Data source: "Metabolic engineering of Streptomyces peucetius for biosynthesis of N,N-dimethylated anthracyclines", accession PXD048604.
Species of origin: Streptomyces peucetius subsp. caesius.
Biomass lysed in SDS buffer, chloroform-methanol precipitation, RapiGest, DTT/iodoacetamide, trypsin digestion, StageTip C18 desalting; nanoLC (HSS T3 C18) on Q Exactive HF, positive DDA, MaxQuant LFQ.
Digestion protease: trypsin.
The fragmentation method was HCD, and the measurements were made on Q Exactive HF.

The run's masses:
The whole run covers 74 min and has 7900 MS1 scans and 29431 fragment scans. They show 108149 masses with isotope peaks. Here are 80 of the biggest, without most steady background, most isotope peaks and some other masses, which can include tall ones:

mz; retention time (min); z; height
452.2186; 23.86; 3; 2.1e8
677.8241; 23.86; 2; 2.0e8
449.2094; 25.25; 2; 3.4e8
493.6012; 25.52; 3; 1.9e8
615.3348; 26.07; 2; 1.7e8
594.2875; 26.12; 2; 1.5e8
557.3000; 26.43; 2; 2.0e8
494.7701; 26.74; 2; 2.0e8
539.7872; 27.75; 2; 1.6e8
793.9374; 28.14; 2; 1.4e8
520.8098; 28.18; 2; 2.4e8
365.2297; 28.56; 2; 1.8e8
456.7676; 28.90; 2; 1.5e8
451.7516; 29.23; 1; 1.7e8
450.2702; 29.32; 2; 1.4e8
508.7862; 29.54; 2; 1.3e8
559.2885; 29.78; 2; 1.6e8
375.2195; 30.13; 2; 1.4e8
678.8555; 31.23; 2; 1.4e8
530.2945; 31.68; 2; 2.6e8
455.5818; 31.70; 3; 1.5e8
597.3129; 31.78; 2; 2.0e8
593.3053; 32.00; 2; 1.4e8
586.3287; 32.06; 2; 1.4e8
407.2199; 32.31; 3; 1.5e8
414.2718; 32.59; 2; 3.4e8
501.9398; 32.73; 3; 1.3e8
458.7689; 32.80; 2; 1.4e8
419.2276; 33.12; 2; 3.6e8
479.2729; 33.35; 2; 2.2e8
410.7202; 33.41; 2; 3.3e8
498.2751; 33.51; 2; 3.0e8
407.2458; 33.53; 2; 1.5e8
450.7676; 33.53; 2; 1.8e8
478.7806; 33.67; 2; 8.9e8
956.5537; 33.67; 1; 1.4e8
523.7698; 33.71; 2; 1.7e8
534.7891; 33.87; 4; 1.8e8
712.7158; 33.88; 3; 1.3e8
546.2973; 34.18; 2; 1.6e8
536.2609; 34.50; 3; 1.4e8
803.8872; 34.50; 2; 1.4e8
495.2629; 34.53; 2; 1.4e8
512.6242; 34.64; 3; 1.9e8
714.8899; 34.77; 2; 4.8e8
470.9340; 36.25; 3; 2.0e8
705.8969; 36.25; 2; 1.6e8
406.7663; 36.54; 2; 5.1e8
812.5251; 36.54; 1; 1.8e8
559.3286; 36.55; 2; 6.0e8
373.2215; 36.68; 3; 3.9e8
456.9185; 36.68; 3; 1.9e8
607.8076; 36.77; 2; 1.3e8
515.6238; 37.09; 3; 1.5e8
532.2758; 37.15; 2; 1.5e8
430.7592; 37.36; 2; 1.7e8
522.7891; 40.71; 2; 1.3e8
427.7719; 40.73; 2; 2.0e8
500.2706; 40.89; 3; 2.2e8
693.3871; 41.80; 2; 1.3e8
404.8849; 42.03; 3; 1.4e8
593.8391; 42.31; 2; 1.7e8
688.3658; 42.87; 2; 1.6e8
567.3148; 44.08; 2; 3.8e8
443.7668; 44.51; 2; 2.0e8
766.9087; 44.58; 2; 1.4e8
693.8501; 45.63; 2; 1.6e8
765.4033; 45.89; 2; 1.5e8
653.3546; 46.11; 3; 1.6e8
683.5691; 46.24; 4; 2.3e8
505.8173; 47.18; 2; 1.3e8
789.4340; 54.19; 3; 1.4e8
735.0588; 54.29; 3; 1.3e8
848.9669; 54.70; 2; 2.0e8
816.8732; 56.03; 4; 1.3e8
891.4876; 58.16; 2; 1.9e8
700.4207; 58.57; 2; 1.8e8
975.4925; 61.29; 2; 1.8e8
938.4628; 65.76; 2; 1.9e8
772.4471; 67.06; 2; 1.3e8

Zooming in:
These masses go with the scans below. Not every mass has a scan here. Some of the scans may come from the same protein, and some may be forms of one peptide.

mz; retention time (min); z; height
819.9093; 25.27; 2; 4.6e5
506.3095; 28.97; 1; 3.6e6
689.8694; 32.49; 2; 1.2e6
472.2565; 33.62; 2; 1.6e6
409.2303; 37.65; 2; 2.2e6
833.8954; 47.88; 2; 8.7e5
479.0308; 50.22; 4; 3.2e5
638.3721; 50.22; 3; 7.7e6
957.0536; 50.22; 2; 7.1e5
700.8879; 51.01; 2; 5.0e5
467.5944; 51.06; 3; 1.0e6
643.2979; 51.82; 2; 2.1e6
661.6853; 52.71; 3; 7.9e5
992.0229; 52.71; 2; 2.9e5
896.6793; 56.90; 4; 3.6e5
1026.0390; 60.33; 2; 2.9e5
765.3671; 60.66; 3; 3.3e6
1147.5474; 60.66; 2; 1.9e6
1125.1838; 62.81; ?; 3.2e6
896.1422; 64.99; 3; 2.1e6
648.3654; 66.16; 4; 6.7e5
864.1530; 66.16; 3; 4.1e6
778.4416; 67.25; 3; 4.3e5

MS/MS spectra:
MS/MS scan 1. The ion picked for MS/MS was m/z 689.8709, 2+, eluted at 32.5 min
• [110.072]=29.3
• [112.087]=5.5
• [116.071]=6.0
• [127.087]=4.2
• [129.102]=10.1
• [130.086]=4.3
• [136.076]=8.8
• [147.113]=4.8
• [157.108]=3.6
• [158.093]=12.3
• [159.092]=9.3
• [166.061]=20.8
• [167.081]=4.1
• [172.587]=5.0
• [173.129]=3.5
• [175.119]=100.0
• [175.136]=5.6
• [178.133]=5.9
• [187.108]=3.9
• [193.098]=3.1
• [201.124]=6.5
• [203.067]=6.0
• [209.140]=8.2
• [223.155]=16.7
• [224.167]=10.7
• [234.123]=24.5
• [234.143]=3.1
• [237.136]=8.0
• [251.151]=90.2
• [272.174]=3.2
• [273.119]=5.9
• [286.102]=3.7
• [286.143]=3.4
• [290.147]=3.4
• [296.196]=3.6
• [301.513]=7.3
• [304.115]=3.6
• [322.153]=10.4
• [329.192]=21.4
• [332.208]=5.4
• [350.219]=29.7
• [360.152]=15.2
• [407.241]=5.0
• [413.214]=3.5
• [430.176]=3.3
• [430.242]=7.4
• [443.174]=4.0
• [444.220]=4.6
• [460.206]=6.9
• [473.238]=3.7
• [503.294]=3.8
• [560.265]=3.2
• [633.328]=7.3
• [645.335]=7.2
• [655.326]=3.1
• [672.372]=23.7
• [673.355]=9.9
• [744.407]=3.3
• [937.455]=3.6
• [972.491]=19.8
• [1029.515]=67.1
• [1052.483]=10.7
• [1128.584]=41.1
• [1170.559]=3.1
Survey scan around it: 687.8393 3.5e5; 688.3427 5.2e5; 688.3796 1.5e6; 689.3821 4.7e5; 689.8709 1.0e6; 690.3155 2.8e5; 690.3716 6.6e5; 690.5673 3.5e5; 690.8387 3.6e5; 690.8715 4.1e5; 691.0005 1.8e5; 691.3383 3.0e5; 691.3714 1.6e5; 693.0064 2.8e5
Peptide: LHVGPMVTNPGTR
Estimated confidence: 99%
Could also be: none in contention
Annotation: y1+ 175.119; y4+ 430.242; y6+ 645.335; y7+ 744.407; y9+ 972.491; y10+ 1029.515; y11+ 1128.584; y12++ 633.328; b2+ 251.151; b3+ 350.219; b4+ 407.241; y1-H2O+ 157.108; y1-NH3+ 158.093; y4-NH3+ 413.214; b3-H2O+ 332.208; a2+ 223.155; internal-VT-CO 173.129; internal-VT 201.124; internal-HV-CO 209.140; internal-HV 237.136; imm(H) 110.072; imm(R-NH3) 112.087

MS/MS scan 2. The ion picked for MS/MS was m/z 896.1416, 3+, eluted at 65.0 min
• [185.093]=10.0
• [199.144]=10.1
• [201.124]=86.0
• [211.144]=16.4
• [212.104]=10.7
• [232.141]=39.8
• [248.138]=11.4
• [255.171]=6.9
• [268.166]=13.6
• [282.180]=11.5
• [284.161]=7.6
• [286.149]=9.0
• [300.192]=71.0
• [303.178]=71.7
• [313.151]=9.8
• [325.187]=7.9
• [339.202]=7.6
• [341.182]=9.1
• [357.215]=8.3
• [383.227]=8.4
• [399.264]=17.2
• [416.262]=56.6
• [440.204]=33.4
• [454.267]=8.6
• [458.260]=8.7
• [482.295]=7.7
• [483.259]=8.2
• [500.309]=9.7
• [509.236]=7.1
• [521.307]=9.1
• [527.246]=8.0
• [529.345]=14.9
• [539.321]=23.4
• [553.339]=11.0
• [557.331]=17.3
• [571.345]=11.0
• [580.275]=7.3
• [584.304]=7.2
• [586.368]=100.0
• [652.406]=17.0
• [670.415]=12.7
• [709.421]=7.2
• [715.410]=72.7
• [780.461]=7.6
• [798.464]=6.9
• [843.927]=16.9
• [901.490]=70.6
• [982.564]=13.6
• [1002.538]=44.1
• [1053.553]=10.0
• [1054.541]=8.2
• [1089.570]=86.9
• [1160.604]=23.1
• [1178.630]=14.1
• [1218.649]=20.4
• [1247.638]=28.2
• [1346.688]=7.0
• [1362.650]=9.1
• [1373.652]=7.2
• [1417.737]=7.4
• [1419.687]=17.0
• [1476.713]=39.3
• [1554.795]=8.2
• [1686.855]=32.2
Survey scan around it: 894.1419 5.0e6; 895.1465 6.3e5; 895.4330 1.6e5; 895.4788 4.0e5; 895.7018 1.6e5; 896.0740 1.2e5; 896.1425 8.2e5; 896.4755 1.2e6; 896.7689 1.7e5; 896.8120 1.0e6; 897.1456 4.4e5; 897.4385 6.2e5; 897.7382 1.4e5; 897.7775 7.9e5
Peptide: TVVVTGIGATTPLGGDSASTWEGLIAGR
Estimated confidence: 99%
Could also be: none in contention
Annotation: y2+ 232.141; y3+ 303.178; y4+ 416.262; y5+ 529.345; y6+ 586.368; y7+ 715.410; y8+ 901.490; y9+ 1002.538; y10+ 1089.570; y11+ 1160.604; y12+ 1247.638; y14+ 1419.687; y15+ 1476.713; y17+ 1686.855; y17++ 843.927; b2+ 201.124; b3+ 300.192; b4+ 399.264; b5+ 500.309; b6+ 557.331; b7+ 670.415; y3-NH3+ 286.149; b3-H2O+ 282.180; b5-H2O+ 482.295; b6-H2O+ 539.321; b7-H2O+ 652.406; b8-H2O+ 709.421; b9-H2O+ 780.461; b11-H2O+ 982.564; internal-VV 199.144; internal-PL 211.144; internal-PLG 268.166; internal-PLGG 325.187; internal-VVTG 357.215; internal-PLGGDS 527.246

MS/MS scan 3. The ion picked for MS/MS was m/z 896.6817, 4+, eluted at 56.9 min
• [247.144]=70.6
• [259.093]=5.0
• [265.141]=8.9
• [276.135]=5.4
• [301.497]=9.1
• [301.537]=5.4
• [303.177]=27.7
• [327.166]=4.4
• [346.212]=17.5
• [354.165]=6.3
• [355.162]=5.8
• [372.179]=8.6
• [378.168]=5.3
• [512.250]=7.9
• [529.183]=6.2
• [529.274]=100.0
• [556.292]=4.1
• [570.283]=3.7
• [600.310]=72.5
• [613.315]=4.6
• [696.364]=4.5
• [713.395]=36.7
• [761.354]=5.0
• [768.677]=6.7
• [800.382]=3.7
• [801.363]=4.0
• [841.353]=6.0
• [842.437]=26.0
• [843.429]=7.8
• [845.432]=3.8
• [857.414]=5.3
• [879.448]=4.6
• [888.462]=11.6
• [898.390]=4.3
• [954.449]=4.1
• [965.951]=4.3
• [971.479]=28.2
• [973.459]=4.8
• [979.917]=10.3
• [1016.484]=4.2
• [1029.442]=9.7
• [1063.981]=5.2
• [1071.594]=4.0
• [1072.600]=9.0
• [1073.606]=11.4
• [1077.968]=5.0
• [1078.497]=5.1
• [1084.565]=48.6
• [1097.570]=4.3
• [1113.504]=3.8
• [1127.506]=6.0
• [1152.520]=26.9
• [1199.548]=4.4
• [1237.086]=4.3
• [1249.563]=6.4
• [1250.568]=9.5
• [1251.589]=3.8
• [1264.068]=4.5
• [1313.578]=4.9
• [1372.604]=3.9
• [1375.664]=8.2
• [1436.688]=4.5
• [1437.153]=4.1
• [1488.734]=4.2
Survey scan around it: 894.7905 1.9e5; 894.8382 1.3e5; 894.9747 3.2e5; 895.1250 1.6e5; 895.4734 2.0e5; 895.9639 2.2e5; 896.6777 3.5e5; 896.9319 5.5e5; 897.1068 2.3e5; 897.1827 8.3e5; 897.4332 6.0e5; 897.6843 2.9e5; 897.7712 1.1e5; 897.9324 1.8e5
Peptide: VFVYDC[+57.0215]PDDDGVRHVGVVC[+57.0215]NPVLEELAPEQR
Estimated confidence: 90%
Could also be: none in contention
Annotation: y2+ 303.177; y4+ 529.274; y4++ 265.141; y5+ 600.310; y6+ 713.395; y7+ 842.437; y8+ 971.479; y9+ 1084.565; b2+ 247.144; b3+ 346.212; b20++ 1152.520; b20+++ 768.677; b22++ 1250.568; y4-NH3+ 512.250; y6-NH3+ 696.364; y8-NH3+ 954.449; internal-EE 259.093; internal-LEE-H2O 354.165; internal-PEQ 355.162; internal-LEE 372.179; internal-VYD 378.168

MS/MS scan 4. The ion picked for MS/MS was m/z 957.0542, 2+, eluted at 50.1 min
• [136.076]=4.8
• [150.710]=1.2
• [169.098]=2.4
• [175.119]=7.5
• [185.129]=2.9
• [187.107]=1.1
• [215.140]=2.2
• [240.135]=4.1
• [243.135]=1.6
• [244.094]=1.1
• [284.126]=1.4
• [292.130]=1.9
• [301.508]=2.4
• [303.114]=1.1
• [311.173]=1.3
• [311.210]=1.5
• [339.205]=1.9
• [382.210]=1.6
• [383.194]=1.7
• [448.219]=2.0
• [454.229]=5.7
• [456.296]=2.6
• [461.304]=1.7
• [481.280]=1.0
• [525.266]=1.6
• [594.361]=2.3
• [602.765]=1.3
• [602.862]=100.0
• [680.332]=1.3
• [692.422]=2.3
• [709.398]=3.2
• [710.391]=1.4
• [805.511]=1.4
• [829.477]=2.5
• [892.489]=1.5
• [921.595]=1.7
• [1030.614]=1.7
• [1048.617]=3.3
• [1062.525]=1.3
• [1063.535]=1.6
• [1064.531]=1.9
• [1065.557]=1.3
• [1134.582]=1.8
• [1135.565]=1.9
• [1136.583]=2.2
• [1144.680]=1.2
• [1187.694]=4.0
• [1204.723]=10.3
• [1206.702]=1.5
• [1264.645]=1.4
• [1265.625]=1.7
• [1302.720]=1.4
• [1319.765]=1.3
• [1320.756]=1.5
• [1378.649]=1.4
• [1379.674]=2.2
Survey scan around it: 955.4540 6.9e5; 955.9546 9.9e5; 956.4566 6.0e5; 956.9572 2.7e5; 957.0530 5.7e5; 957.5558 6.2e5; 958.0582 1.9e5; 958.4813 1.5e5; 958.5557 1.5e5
Peptide: IAAPAAVDPGEVLPRPLAR
Estimated confidence: 90%
Could also be: none in contention
Annotation: y1+ 175.119; y4+ 456.296; y8+ 921.595; y11+ 1204.723; y11++ 602.862; y12+ 1319.765; y16++ 829.477; b2+ 185.129; b7+ 594.361; b8+ 709.398; y6-NH3+ 692.422; y7-NH3+ 805.511; y11-NH3+ 1187.694; y12-NH3+ 1302.720; internal-AP 169.098; internal-AAP 240.135; internal-PGE 284.126; internal-AAPA 311.173; internal-PAAV 339.205; internal-AVDP 383.194; internal-PAAVD 454.229

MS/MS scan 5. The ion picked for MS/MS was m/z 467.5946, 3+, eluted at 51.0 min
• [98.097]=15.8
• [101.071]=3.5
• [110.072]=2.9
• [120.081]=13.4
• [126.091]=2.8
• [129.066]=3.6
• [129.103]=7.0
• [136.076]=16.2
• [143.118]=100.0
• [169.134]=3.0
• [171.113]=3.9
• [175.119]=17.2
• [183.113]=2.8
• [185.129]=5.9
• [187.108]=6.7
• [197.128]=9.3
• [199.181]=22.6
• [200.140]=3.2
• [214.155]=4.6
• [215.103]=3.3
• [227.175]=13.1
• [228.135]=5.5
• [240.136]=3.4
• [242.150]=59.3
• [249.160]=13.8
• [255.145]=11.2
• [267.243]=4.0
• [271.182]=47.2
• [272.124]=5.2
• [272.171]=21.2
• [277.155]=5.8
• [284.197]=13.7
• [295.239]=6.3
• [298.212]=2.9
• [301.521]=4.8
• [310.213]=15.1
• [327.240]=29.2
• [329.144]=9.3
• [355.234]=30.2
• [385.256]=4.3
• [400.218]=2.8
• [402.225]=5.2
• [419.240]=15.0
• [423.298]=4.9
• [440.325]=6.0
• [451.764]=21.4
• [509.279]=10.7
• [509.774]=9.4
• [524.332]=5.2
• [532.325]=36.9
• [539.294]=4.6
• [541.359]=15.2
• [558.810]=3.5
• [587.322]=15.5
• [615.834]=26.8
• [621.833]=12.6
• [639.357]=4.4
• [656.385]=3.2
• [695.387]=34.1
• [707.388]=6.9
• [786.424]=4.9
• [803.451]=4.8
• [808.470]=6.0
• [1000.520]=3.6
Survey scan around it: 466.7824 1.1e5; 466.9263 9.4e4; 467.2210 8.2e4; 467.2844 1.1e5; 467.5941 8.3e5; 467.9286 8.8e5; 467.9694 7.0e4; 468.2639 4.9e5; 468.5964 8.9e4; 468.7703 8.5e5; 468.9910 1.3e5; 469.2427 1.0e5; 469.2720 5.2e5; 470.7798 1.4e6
Peptide: [+57.0215]-LGGVDVFDLRPR
Estimated confidence: 90%
Could also be: none in contention
Annotation: y1+ 175.119; y2+ 272.171; y4+ 541.359; y4++ 271.182; y5+ 656.385; y6+ 803.451; y6++ 402.225; y7++ 451.764; y8++ 509.279; y9++ 558.810; y10++ 587.322; y11++ 615.834; b1+ 171.113; b2+ 228.135; y2-NH3+ 255.145; y4-NH3+ 524.332; y5-NH3+ 639.357; y6-NH3+ 786.424; y8-NH3+ 1000.520; a1+ 143.118; a2+ 200.140; internal-VD-CO 187.108; internal-VD 215.103; internal-GVD 272.124; internal-GGVD 329.144; imm(F) 120.081

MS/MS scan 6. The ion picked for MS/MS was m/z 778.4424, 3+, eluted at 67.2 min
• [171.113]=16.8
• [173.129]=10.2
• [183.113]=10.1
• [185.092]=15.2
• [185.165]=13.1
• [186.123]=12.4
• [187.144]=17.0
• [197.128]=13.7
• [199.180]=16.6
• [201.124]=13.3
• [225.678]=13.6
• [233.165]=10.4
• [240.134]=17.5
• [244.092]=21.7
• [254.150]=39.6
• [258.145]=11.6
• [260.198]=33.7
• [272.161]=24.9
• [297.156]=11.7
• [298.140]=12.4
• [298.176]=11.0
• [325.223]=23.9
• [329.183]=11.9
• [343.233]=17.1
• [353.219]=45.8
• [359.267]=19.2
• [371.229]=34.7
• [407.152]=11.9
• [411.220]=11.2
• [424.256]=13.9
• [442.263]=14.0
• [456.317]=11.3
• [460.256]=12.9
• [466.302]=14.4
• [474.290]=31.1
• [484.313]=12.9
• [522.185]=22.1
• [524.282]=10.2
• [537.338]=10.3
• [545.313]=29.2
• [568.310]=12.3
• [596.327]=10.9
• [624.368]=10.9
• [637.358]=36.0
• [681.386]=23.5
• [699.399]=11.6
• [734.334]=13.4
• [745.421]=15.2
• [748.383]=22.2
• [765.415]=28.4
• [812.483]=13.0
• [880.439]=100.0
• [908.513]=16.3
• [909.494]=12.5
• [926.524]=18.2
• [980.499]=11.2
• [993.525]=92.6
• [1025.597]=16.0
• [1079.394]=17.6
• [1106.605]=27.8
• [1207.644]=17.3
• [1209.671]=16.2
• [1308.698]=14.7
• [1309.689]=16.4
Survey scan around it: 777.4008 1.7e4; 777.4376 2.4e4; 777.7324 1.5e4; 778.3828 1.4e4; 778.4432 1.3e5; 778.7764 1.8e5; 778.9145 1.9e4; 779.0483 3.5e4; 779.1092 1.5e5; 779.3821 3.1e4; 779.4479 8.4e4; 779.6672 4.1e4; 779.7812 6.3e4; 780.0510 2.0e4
Peptide: LGTVIASGIGGVTTLLDQYDVLK
Estimated confidence: 99%
Could also be: none in contention
Annotation: y2+ 260.198; y3+ 359.267; y4+ 474.290; y5+ 637.358; y6+ 765.415; y7+ 880.439; y8+ 993.525; y9+ 1106.605; y10+ 1207.644; y11+ 1308.698; b2+ 171.113; b3+ 272.161; b4+ 371.229; b5+ 484.313; b8+ 699.399; b9+ 812.483; b11+ 926.524; b12+ 1025.597; y6-NH3+ 748.383; b3-H2O+ 254.150; b4-H2O+ 353.219; b5-H2O+ 466.302; b6-H2O+ 537.338; b7-H2O+ 624.368; b8-H2O+ 681.386; b11-H2O+ 908.513; b14-H2O+ 1209.671; a4+ 343.233; a5+ 456.317; internal-TV-CO 173.129; internal-TV-H2O 183.113; internal-TV 201.124; internal-GTV-H2O 240.134; internal-DQ 244.092; internal-GTV 258.145; internal-IASG 329.183; internal-DQY 407.152; internal-DQYD 522.185

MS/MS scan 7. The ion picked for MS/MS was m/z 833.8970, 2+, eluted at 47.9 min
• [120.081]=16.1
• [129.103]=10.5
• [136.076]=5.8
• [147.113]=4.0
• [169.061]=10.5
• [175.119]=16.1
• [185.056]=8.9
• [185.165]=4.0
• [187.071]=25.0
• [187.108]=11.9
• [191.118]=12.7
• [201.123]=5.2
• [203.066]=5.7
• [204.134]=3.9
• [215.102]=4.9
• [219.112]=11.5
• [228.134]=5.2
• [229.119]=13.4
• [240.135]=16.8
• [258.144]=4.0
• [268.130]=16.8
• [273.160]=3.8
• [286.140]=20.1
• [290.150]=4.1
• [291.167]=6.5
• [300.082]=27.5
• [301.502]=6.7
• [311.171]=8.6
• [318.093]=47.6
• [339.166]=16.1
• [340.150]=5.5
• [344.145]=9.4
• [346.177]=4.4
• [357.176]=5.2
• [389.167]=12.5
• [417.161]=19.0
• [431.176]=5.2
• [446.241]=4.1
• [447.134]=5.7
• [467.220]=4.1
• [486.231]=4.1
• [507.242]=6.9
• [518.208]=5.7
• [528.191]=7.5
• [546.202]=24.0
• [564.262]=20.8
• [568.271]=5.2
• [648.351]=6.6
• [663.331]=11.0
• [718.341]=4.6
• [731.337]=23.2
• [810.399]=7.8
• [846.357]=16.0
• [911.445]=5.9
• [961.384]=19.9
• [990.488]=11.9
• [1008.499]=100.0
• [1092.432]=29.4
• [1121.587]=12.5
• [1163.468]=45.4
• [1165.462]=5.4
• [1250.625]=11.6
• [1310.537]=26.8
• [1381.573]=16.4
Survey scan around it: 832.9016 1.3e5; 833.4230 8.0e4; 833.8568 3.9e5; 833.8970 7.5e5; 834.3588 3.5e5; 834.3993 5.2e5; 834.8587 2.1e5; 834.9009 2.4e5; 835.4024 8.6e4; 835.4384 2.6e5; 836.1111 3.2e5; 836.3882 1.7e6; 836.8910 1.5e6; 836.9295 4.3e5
Peptide: DSDVEIPTFVGSESGK
Estimated confidence: 99%
Could also be: none in contention
Annotation: y1+ 147.113; y2+ 204.134; y3+ 291.167; y5+ 507.242; y6+ 564.262; y7+ 663.331; y8+ 810.399; y9+ 911.445; y10+ 1008.499; y11+ 1121.587; y12+ 1250.625; b2+ 203.066; b3+ 318.093; b4+ 417.161; b5+ 546.202; y1-H2O+ 129.103; y2-NH3+ 187.108; y10-H2O+ 990.488; b2-H2O+ 185.056; b3-H2O+ 300.082; b5-H2O+ 528.191; a4+ 389.167; a5+ 518.208; internal-VE-CO 201.123; internal-DV 215.102; internal-VE 229.119; internal-DVE 344.145; internal-PTF 346.177; internal-SDVE 431.176; imm(F) 120.081
Likely interfering peptide: EGVAFAMDDYTYER (2+), giving y1+ 175.119; b2+ 187.071; b3+ 286.140; b4+ 357.176; y4+ 568.271; y5+ 731.337; y6+ 846.357; y7+ 961.384; y8+ 1092.432; y9+ 1163.468; y10+ 1310.537; y11+ 1381.573

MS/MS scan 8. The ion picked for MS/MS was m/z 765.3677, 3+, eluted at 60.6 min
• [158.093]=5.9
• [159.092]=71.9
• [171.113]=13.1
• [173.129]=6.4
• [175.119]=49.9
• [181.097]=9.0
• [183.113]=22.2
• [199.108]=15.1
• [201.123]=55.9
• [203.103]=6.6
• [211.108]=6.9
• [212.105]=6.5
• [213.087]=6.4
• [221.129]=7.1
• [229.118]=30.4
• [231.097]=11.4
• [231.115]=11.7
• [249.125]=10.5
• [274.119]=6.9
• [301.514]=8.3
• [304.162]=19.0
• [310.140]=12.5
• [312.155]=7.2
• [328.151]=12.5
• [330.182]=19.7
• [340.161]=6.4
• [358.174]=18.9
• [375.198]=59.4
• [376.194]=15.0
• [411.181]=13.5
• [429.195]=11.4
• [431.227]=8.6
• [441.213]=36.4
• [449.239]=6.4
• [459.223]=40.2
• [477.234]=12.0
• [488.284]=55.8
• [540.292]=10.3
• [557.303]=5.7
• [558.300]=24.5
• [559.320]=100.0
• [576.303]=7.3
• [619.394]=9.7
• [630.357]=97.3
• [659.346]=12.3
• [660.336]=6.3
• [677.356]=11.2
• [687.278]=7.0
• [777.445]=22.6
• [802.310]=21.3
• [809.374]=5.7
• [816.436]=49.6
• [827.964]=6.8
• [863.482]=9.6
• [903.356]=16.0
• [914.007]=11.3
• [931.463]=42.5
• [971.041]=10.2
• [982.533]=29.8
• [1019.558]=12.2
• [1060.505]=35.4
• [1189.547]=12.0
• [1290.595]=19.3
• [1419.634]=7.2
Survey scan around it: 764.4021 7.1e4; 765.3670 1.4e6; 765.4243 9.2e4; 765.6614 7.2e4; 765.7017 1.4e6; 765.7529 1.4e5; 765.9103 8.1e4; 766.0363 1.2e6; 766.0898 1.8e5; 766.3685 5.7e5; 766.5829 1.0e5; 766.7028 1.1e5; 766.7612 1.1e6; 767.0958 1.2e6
Peptide: EVFTVTPTETEEDWAAIAER
Estimated confidence: 99%
Could also be: none in contention
Annotation: y1+ 175.119; y2+ 304.162; y3+ 375.198; y4+ 488.284; y5+ 559.320; y6+ 630.357; y7+ 816.436; y8+ 931.463; y9+ 1060.505; y10+ 1189.547; y11+ 1290.595; y12+ 1419.634; y14++ 809.374; b2+ 229.118; b4+ 477.234; b5+ 576.303; b6+ 677.356; y1-NH3+ 158.093; b2-H2O+ 211.108; b3-H2O+ 358.174; b4-H2O+ 459.223; b6-H2O+ 659.346; a2+ 201.123; a4+ 449.239; internal-TP-CO 171.113; internal-TP-H2O 181.097; internal-TP 199.108; internal-TE-CO 203.103; internal-TE-H2O 213.087; internal-FT-CO 221.129; internal-TE 231.097; internal-FT-H2O 231.115; internal-FT 249.125; internal-PTE-H2O 310.140; internal-PTE 328.151; internal-TPTE 429.195; imm(W) 159.092

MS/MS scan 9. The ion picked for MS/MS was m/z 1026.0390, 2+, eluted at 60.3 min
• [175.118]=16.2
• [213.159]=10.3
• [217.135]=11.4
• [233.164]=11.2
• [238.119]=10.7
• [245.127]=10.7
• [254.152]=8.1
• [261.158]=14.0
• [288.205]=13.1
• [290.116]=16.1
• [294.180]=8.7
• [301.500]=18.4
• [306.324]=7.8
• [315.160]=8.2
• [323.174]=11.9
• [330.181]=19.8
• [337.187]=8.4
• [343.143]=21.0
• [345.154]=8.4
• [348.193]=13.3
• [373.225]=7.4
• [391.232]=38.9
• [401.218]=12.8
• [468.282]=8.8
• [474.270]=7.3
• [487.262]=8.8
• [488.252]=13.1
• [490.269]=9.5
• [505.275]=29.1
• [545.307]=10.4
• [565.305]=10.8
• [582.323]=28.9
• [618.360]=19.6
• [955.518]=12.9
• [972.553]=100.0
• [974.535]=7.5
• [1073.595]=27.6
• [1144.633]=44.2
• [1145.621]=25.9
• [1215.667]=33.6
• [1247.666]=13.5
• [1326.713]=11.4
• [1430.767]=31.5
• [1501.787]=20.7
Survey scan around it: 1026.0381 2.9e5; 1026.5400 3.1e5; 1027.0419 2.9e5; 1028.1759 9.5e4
Peptide: FLSAMASQAATPGTVLNPFK
Estimated confidence: 99%
Could also be: none in contention
Annotation: y2+ 294.180; y3+ 391.232; y4+ 505.275; y5+ 618.360; y9+ 972.553; y10+ 1073.595; y11+ 1144.633; y12+ 1215.667; y14+ 1430.767; y15+ 1501.787; b2+ 261.158; b3+ 348.193; y3-H2O+ 373.225; y4-H2O+ 487.262; y4-NH3+ 488.252; y9-NH3+ 955.518; y13-NH3+ 1326.713; b3-H2O+ 330.181; b4-H2O+ 401.218; a2+ 233.164; internal-VL 213.159; internal-PF-CO 217.135; internal-PF 245.127; internal-SAM 290.116; internal-PGTVL 468.282; internal-PGTVLN 582.323

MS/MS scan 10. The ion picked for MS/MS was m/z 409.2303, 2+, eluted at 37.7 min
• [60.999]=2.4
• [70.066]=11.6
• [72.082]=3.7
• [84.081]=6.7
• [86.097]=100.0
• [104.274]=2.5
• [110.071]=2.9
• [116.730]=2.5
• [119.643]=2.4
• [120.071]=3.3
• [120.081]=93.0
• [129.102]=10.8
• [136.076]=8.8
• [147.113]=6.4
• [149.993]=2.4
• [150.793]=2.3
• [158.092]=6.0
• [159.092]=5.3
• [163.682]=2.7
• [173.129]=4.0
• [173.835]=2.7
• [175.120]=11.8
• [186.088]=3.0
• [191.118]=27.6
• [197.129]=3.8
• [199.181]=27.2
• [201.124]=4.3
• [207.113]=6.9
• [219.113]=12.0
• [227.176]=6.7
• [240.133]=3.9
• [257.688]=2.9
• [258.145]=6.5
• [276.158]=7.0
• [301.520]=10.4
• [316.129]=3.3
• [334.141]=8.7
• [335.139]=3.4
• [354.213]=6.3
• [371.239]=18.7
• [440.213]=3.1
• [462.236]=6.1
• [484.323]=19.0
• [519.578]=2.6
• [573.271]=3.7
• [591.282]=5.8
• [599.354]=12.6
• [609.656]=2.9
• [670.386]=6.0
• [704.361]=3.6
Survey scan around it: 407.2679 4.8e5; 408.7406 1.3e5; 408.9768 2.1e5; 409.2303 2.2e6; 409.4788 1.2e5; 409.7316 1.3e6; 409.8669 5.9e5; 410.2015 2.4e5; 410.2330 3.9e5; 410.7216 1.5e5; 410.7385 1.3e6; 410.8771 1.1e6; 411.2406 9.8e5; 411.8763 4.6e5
Peptide: FADLPVR
Estimated confidence: 90%
Could also be: none in contention
Annotation: y1+ 175.120; y3+ 371.239; y4+ 484.323; y5+ 599.354; y6+ 670.386; b2+ 219.113; b3+ 334.141; y1-NH3+ 158.092; y3-NH3+ 354.213; b3-H2O+ 316.129; a2+ 191.118; internal-PV 197.129; imm(P) 70.066; imm(V) 72.082; imm(L/I) 86.097; imm(F) 120.081

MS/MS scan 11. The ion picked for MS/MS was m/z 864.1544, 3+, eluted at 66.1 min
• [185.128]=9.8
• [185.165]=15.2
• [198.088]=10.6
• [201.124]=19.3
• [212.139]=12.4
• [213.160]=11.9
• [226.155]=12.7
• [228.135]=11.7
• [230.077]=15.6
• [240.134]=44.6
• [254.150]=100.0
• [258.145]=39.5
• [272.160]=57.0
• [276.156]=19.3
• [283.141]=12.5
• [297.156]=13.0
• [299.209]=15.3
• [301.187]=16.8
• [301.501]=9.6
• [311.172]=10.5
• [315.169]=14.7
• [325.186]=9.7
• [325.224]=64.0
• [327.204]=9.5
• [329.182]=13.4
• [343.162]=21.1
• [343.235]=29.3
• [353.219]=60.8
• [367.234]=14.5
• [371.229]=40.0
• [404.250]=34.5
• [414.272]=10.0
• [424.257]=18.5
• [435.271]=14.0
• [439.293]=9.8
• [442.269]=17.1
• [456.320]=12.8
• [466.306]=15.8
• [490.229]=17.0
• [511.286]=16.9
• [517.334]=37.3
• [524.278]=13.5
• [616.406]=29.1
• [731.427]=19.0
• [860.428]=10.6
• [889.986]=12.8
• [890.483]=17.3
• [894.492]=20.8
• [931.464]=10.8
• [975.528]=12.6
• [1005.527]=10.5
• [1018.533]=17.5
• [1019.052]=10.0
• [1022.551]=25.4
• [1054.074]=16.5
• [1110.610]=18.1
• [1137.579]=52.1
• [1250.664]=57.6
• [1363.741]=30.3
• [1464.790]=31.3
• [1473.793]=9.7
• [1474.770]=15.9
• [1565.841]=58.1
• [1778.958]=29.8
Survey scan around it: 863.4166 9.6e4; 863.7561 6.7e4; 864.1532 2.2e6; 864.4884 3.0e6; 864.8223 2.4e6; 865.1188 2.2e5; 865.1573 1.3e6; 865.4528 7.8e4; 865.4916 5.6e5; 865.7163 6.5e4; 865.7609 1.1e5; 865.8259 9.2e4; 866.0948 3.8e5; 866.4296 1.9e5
Relative to scan 6, the neutral mass is about 257.14 Da heavier. Recurring here: that scan's b3+ and b4+. Moved by the same mass: that scan's y2+ to 517.334 (y4+ here), y3+ to 616.406 (y5+ here), y4+ to 731.427 (y6+ here), y5+ to 894.492 (y7+ here), y6+ to 1022.551 (y8+ here).
Peptide: LGTVIASGIGGVTTLLDQYDVLKEK
Estimated confidence: 99%
Could also be: none in contention
Annotation: y2+ 276.156; y3+ 404.250; y4+ 517.334; y5+ 616.406; y6+ 731.427; y7+ 894.492; y8+ 1022.551; y9+ 1137.579; y10+ 1250.664; y11+ 1363.741; y12+ 1464.790; y13+ 1565.841; y16+ 1778.958; y16++ 889.986; y20++ 1054.074; y21++ 1110.610; b3+ 272.160; b4+ 371.229; y2-H2O+ 258.145; y8-NH3+ 1005.527; b3-H2O+ 254.150; b4-H2O+ 353.219; b5-H2O+ 466.306; a4+ 343.235; internal-IA 185.128; internal-VI-CO 185.165; internal-TV 201.124; internal-VI 213.160; internal-GIG 228.135; internal-SGIG 315.169; internal-IGGV 327.204; internal-IASG 329.182; y16++ M+1 890.483

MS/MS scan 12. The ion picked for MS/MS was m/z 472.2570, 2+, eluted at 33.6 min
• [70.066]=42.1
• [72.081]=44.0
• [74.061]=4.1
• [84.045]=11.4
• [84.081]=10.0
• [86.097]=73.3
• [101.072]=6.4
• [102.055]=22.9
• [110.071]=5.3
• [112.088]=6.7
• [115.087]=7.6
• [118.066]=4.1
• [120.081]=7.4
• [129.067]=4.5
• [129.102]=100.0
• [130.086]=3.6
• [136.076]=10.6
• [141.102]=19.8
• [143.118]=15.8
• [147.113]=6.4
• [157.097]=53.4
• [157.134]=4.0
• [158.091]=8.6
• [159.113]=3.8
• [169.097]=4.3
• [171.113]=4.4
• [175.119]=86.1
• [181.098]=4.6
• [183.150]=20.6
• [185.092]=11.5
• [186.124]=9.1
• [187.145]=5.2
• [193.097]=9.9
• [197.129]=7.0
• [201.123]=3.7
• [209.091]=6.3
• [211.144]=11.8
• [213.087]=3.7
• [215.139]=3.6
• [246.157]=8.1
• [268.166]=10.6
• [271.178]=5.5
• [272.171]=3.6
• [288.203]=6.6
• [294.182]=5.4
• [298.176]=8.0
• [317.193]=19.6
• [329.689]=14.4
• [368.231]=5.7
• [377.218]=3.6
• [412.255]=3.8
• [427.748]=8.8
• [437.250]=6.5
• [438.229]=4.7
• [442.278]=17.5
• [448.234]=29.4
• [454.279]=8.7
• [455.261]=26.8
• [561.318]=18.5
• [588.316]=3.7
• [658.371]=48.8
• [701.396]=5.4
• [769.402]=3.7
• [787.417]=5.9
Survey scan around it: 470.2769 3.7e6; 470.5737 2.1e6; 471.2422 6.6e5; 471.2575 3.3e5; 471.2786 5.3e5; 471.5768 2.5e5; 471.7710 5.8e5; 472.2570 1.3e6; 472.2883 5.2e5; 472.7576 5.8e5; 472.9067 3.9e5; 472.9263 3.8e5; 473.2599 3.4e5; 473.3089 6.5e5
Peptide: GVEPLMAAR
Estimated confidence: 99%
Could also be: none in contention
Annotation: y1+ 175.119; y2+ 246.157; y3+ 317.193; y4+ 448.234; y5+ 561.318; y6+ 658.371; y6++ 329.689; y7+ 787.417; b2+ 157.097; y1-NH3+ 158.091; a2+ 129.102; internal-PL-CO 183.150; internal-PL 211.144; imm(P) 70.066; imm(V) 72.081; imm(E-H2O) 84.045; imm(L/I) 86.097; imm(E) 102.055; imm(R-NH3) 112.088

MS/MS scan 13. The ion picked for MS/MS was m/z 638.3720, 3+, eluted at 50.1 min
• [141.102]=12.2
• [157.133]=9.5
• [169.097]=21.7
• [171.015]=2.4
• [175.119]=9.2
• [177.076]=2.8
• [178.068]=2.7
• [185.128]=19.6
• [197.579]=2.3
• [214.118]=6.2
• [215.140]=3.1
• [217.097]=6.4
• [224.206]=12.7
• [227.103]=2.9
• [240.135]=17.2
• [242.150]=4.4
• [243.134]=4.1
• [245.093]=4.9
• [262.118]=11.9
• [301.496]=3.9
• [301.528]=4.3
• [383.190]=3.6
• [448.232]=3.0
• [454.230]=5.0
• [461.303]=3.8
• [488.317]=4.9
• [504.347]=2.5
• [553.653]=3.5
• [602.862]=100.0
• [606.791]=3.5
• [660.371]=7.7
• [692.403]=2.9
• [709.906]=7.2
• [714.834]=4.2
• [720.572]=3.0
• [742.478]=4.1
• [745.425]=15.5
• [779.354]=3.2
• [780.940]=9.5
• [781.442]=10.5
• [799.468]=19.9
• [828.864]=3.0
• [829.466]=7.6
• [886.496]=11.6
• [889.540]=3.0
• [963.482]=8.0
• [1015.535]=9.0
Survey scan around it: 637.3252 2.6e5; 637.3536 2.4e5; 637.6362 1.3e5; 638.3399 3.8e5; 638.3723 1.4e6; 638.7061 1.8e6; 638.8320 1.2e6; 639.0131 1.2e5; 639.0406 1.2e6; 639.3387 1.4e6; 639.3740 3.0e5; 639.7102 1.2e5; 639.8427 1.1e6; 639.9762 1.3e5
Same neutral mass as scan 4, at another charge and at about the same time. Shared peaks include that scan's b2+, y1+, y11++ and y16++.
Peptide: IAAPAAVDPGEVLPRPLAR
Estimated confidence: 99%
Could also be: none in contention
Annotation: y1+ 175.119; y8++ 461.303; y11++ 602.862; y12++ 660.371; y13++ 709.906; y14++ 745.425; y15++ 780.940; y16++ 829.466; b2+ 185.128; a2+ 157.133; internal-AP-CO 141.102; internal-AP 169.097; internal-AAP 240.135; internal-AAV 242.150; internal-AVDP 383.190; internal-PAAVD 454.230; y15++ M+1 781.442

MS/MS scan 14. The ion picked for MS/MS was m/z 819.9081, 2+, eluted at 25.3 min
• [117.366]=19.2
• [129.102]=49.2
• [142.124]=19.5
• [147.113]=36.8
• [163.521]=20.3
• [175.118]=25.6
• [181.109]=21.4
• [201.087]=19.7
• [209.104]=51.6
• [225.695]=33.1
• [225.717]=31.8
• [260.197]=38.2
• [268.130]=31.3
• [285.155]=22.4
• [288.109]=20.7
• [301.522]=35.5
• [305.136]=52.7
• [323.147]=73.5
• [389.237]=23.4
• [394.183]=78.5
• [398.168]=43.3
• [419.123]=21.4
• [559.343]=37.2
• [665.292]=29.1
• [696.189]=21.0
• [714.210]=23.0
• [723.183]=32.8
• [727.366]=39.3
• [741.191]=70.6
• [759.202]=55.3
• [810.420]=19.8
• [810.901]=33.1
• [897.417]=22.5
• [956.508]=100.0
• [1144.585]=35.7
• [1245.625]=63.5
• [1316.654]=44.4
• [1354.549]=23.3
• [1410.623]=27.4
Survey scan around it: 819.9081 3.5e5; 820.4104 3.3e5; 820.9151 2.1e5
Peptide: NAHATSTPQGDVAEIK
Estimated confidence: 99%
Could also be: none in contention
Annotation: y1+ 147.113; y2+ 260.197; y3+ 389.237; y5+ 559.343; y9+ 956.508; y11+ 1144.585; y12+ 1245.625; y13+ 1316.654; y14++ 727.366; b3+ 323.147; b4+ 394.183; y1-H2O+ 129.102; b3-H2O+ 305.136; b7-H2O+ 665.292; prec-H2O++ 810.901; internal-AH-CO 181.109; internal-AE 201.087; internal-AH 209.104; internal-PQGD 398.168

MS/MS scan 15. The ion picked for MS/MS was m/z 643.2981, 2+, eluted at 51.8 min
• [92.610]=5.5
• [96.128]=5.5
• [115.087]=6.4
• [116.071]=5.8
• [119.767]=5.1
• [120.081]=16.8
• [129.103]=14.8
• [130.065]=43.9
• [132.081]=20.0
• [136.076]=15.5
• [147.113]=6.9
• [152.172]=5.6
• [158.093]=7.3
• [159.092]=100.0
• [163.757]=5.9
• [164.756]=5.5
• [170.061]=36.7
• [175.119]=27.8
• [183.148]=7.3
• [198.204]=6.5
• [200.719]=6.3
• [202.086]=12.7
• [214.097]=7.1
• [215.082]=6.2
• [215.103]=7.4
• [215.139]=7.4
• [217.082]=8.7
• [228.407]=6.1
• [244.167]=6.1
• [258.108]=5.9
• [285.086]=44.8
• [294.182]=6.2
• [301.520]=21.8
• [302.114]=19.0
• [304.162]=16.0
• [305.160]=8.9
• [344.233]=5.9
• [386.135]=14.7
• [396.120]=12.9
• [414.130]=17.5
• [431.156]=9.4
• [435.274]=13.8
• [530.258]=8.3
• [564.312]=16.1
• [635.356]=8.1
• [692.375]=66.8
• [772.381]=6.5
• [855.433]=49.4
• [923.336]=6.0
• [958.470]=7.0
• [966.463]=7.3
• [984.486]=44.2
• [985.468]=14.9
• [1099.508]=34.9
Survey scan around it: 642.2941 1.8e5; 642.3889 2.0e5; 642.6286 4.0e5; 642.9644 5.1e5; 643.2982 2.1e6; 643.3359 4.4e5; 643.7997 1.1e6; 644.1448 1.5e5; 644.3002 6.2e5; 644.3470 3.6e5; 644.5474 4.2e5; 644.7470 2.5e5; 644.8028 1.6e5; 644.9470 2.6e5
Peptide: WDEYGAELFR
Estimated confidence: 99%
Could also be: none in contention
Annotation: y1+ 175.119; y3+ 435.274; y4+ 564.312; y5+ 635.356; y6+ 692.375; y7+ 855.433; y8+ 984.486; y9+ 1099.508; b2+ 302.114; b3+ 431.156; y1-NH3+ 158.093; y2-NH3+ 305.160; y8-H2O+ 966.463; internal-GAE 258.108; imm(F) 120.081; imm(Y) 136.076; imm(W) 159.092

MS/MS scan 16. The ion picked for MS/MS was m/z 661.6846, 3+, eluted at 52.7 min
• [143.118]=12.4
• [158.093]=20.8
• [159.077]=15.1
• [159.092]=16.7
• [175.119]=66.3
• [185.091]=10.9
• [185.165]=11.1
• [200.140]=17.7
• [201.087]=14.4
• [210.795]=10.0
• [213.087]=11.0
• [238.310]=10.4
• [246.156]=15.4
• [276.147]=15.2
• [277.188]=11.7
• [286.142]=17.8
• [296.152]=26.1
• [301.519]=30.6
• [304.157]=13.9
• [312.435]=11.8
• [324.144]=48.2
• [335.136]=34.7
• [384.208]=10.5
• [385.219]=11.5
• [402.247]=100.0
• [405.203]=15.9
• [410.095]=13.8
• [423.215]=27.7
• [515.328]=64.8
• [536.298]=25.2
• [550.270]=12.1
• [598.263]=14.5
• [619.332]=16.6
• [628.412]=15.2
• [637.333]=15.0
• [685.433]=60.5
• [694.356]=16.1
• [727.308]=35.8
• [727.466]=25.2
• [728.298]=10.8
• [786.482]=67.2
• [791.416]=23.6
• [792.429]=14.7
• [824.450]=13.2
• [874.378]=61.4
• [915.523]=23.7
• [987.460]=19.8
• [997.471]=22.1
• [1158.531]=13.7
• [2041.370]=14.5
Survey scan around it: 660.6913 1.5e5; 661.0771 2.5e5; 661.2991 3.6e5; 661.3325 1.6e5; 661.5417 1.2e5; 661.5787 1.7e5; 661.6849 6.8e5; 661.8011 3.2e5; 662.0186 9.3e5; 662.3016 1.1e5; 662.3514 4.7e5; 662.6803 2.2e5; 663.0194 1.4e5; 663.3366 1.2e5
Peptide: HWVLTSGTDAETGLLGVAR
Estimated confidence: 99%
Could also be: none in contention
Annotation: y1+ 175.119; y2+ 246.156; y4+ 402.247; y5+ 515.328; y6+ 628.412; y7+ 685.433; y8+ 786.482; y9+ 915.523; b2+ 324.144; b3+ 423.215; b4+ 536.298; b9+ 997.471; y1-NH3+ 158.093; y4-NH3+ 385.219; b3-H2O+ 405.203; b5-H2O+ 619.332; a2+ 296.152; internal-GT 159.077; internal-AE 201.087; imm(W) 159.092
Likely interfering peptide: YGNLFEMYER (2+), giving b3+ 335.136; y4+ 598.263; y5+ 727.308; y6+ 874.378; y7+ 987.460

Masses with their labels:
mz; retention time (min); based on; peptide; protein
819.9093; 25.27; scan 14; NAHATSTPQGDVAEIK; 3-oxoacyl-[acyl-carrier-protein] synthase 2 (A0ABY6I6U0)
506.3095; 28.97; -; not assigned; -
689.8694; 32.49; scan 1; LHVGPMVTNPGTR; -
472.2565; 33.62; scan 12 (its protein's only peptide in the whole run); GVEPLMAAR; DUF3180 domain-containing protein (A0ABY6I9C1) (rests on one peptide)
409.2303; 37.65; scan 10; FADLPVR; 3-oxoacyl-[acyl-carrier-protein] synthase 2 (A0ABY6I6U0)
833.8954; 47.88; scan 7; DSDVEIPTFVGSESGK; -
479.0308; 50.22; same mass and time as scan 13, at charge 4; IAAPAAVDPGEVLPRPLAR; 3-oxoacyl-[acyl-carrier-protein] synthase 2 (A0ABY6I6U0)
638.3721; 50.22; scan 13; IAAPAAVDPGEVLPRPLAR; 3-oxoacyl-[acyl-carrier-protein] synthase 2 (A0ABY6I6U0)
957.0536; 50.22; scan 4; IAAPAAVDPGEVLPRPLAR; 3-oxoacyl-[acyl-carrier-protein] synthase 2 (A0ABY6I6U0)
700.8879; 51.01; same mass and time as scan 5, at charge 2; [+57.0215]-LGGVDVFDLRPR; -
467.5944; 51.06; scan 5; [+57.0215]-LGGVDVFDLRPR; -
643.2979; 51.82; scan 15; WDEYGAELFR; -
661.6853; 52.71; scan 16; HWVLTSGTDAETGLLGVAR; -
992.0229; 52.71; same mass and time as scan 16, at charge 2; HWVLTSGTDAETGLLGVAR; -
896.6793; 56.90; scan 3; VFVYDC[+57.0215]PDDDGVRHVGVVC[+57.0215]NPVLEELAPEQR; -
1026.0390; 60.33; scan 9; FLSAMASQAATPGTVLNPFK; -
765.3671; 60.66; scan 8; EVFTVTPTETEEDWAAIAER; -
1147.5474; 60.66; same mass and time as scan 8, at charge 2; EVFTVTPTETEEDWAAIAER; -
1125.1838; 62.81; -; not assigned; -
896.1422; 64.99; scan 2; TVVVTGIGATTPLGGDSASTWEGLIAGR; 3-oxoacyl-[acyl-carrier-protein] synthase 2 (A0ABY6I6U0)
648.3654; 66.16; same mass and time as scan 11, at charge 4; LGTVIASGIGGVTTLLDQYDVLKEK; 3-oxoacyl-[acyl-carrier-protein] synthase 2 (A0ABY6I6U0)
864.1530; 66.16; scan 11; LGTVIASGIGGVTTLLDQYDVLKEK; 3-oxoacyl-[acyl-carrier-protein] synthase 2 (A0ABY6I6U0)
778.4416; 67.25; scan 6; LGTVIASGIGGVTTLLDQYDVLK; 3-oxoacyl-[acyl-carrier-protein] synthase 2 (A0ABY6I6U0)

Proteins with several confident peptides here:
- Scans 2, 4, 6, 10, 11, 13 and 14: 6 peptides of 3-oxoacyl-[acyl-carrier-protein] synthase 2 (OGH68_10895, A0ABY6I6U0). These scans cover residues 7-34, 45-70, 107-131 and 308-323 of its 420 residues.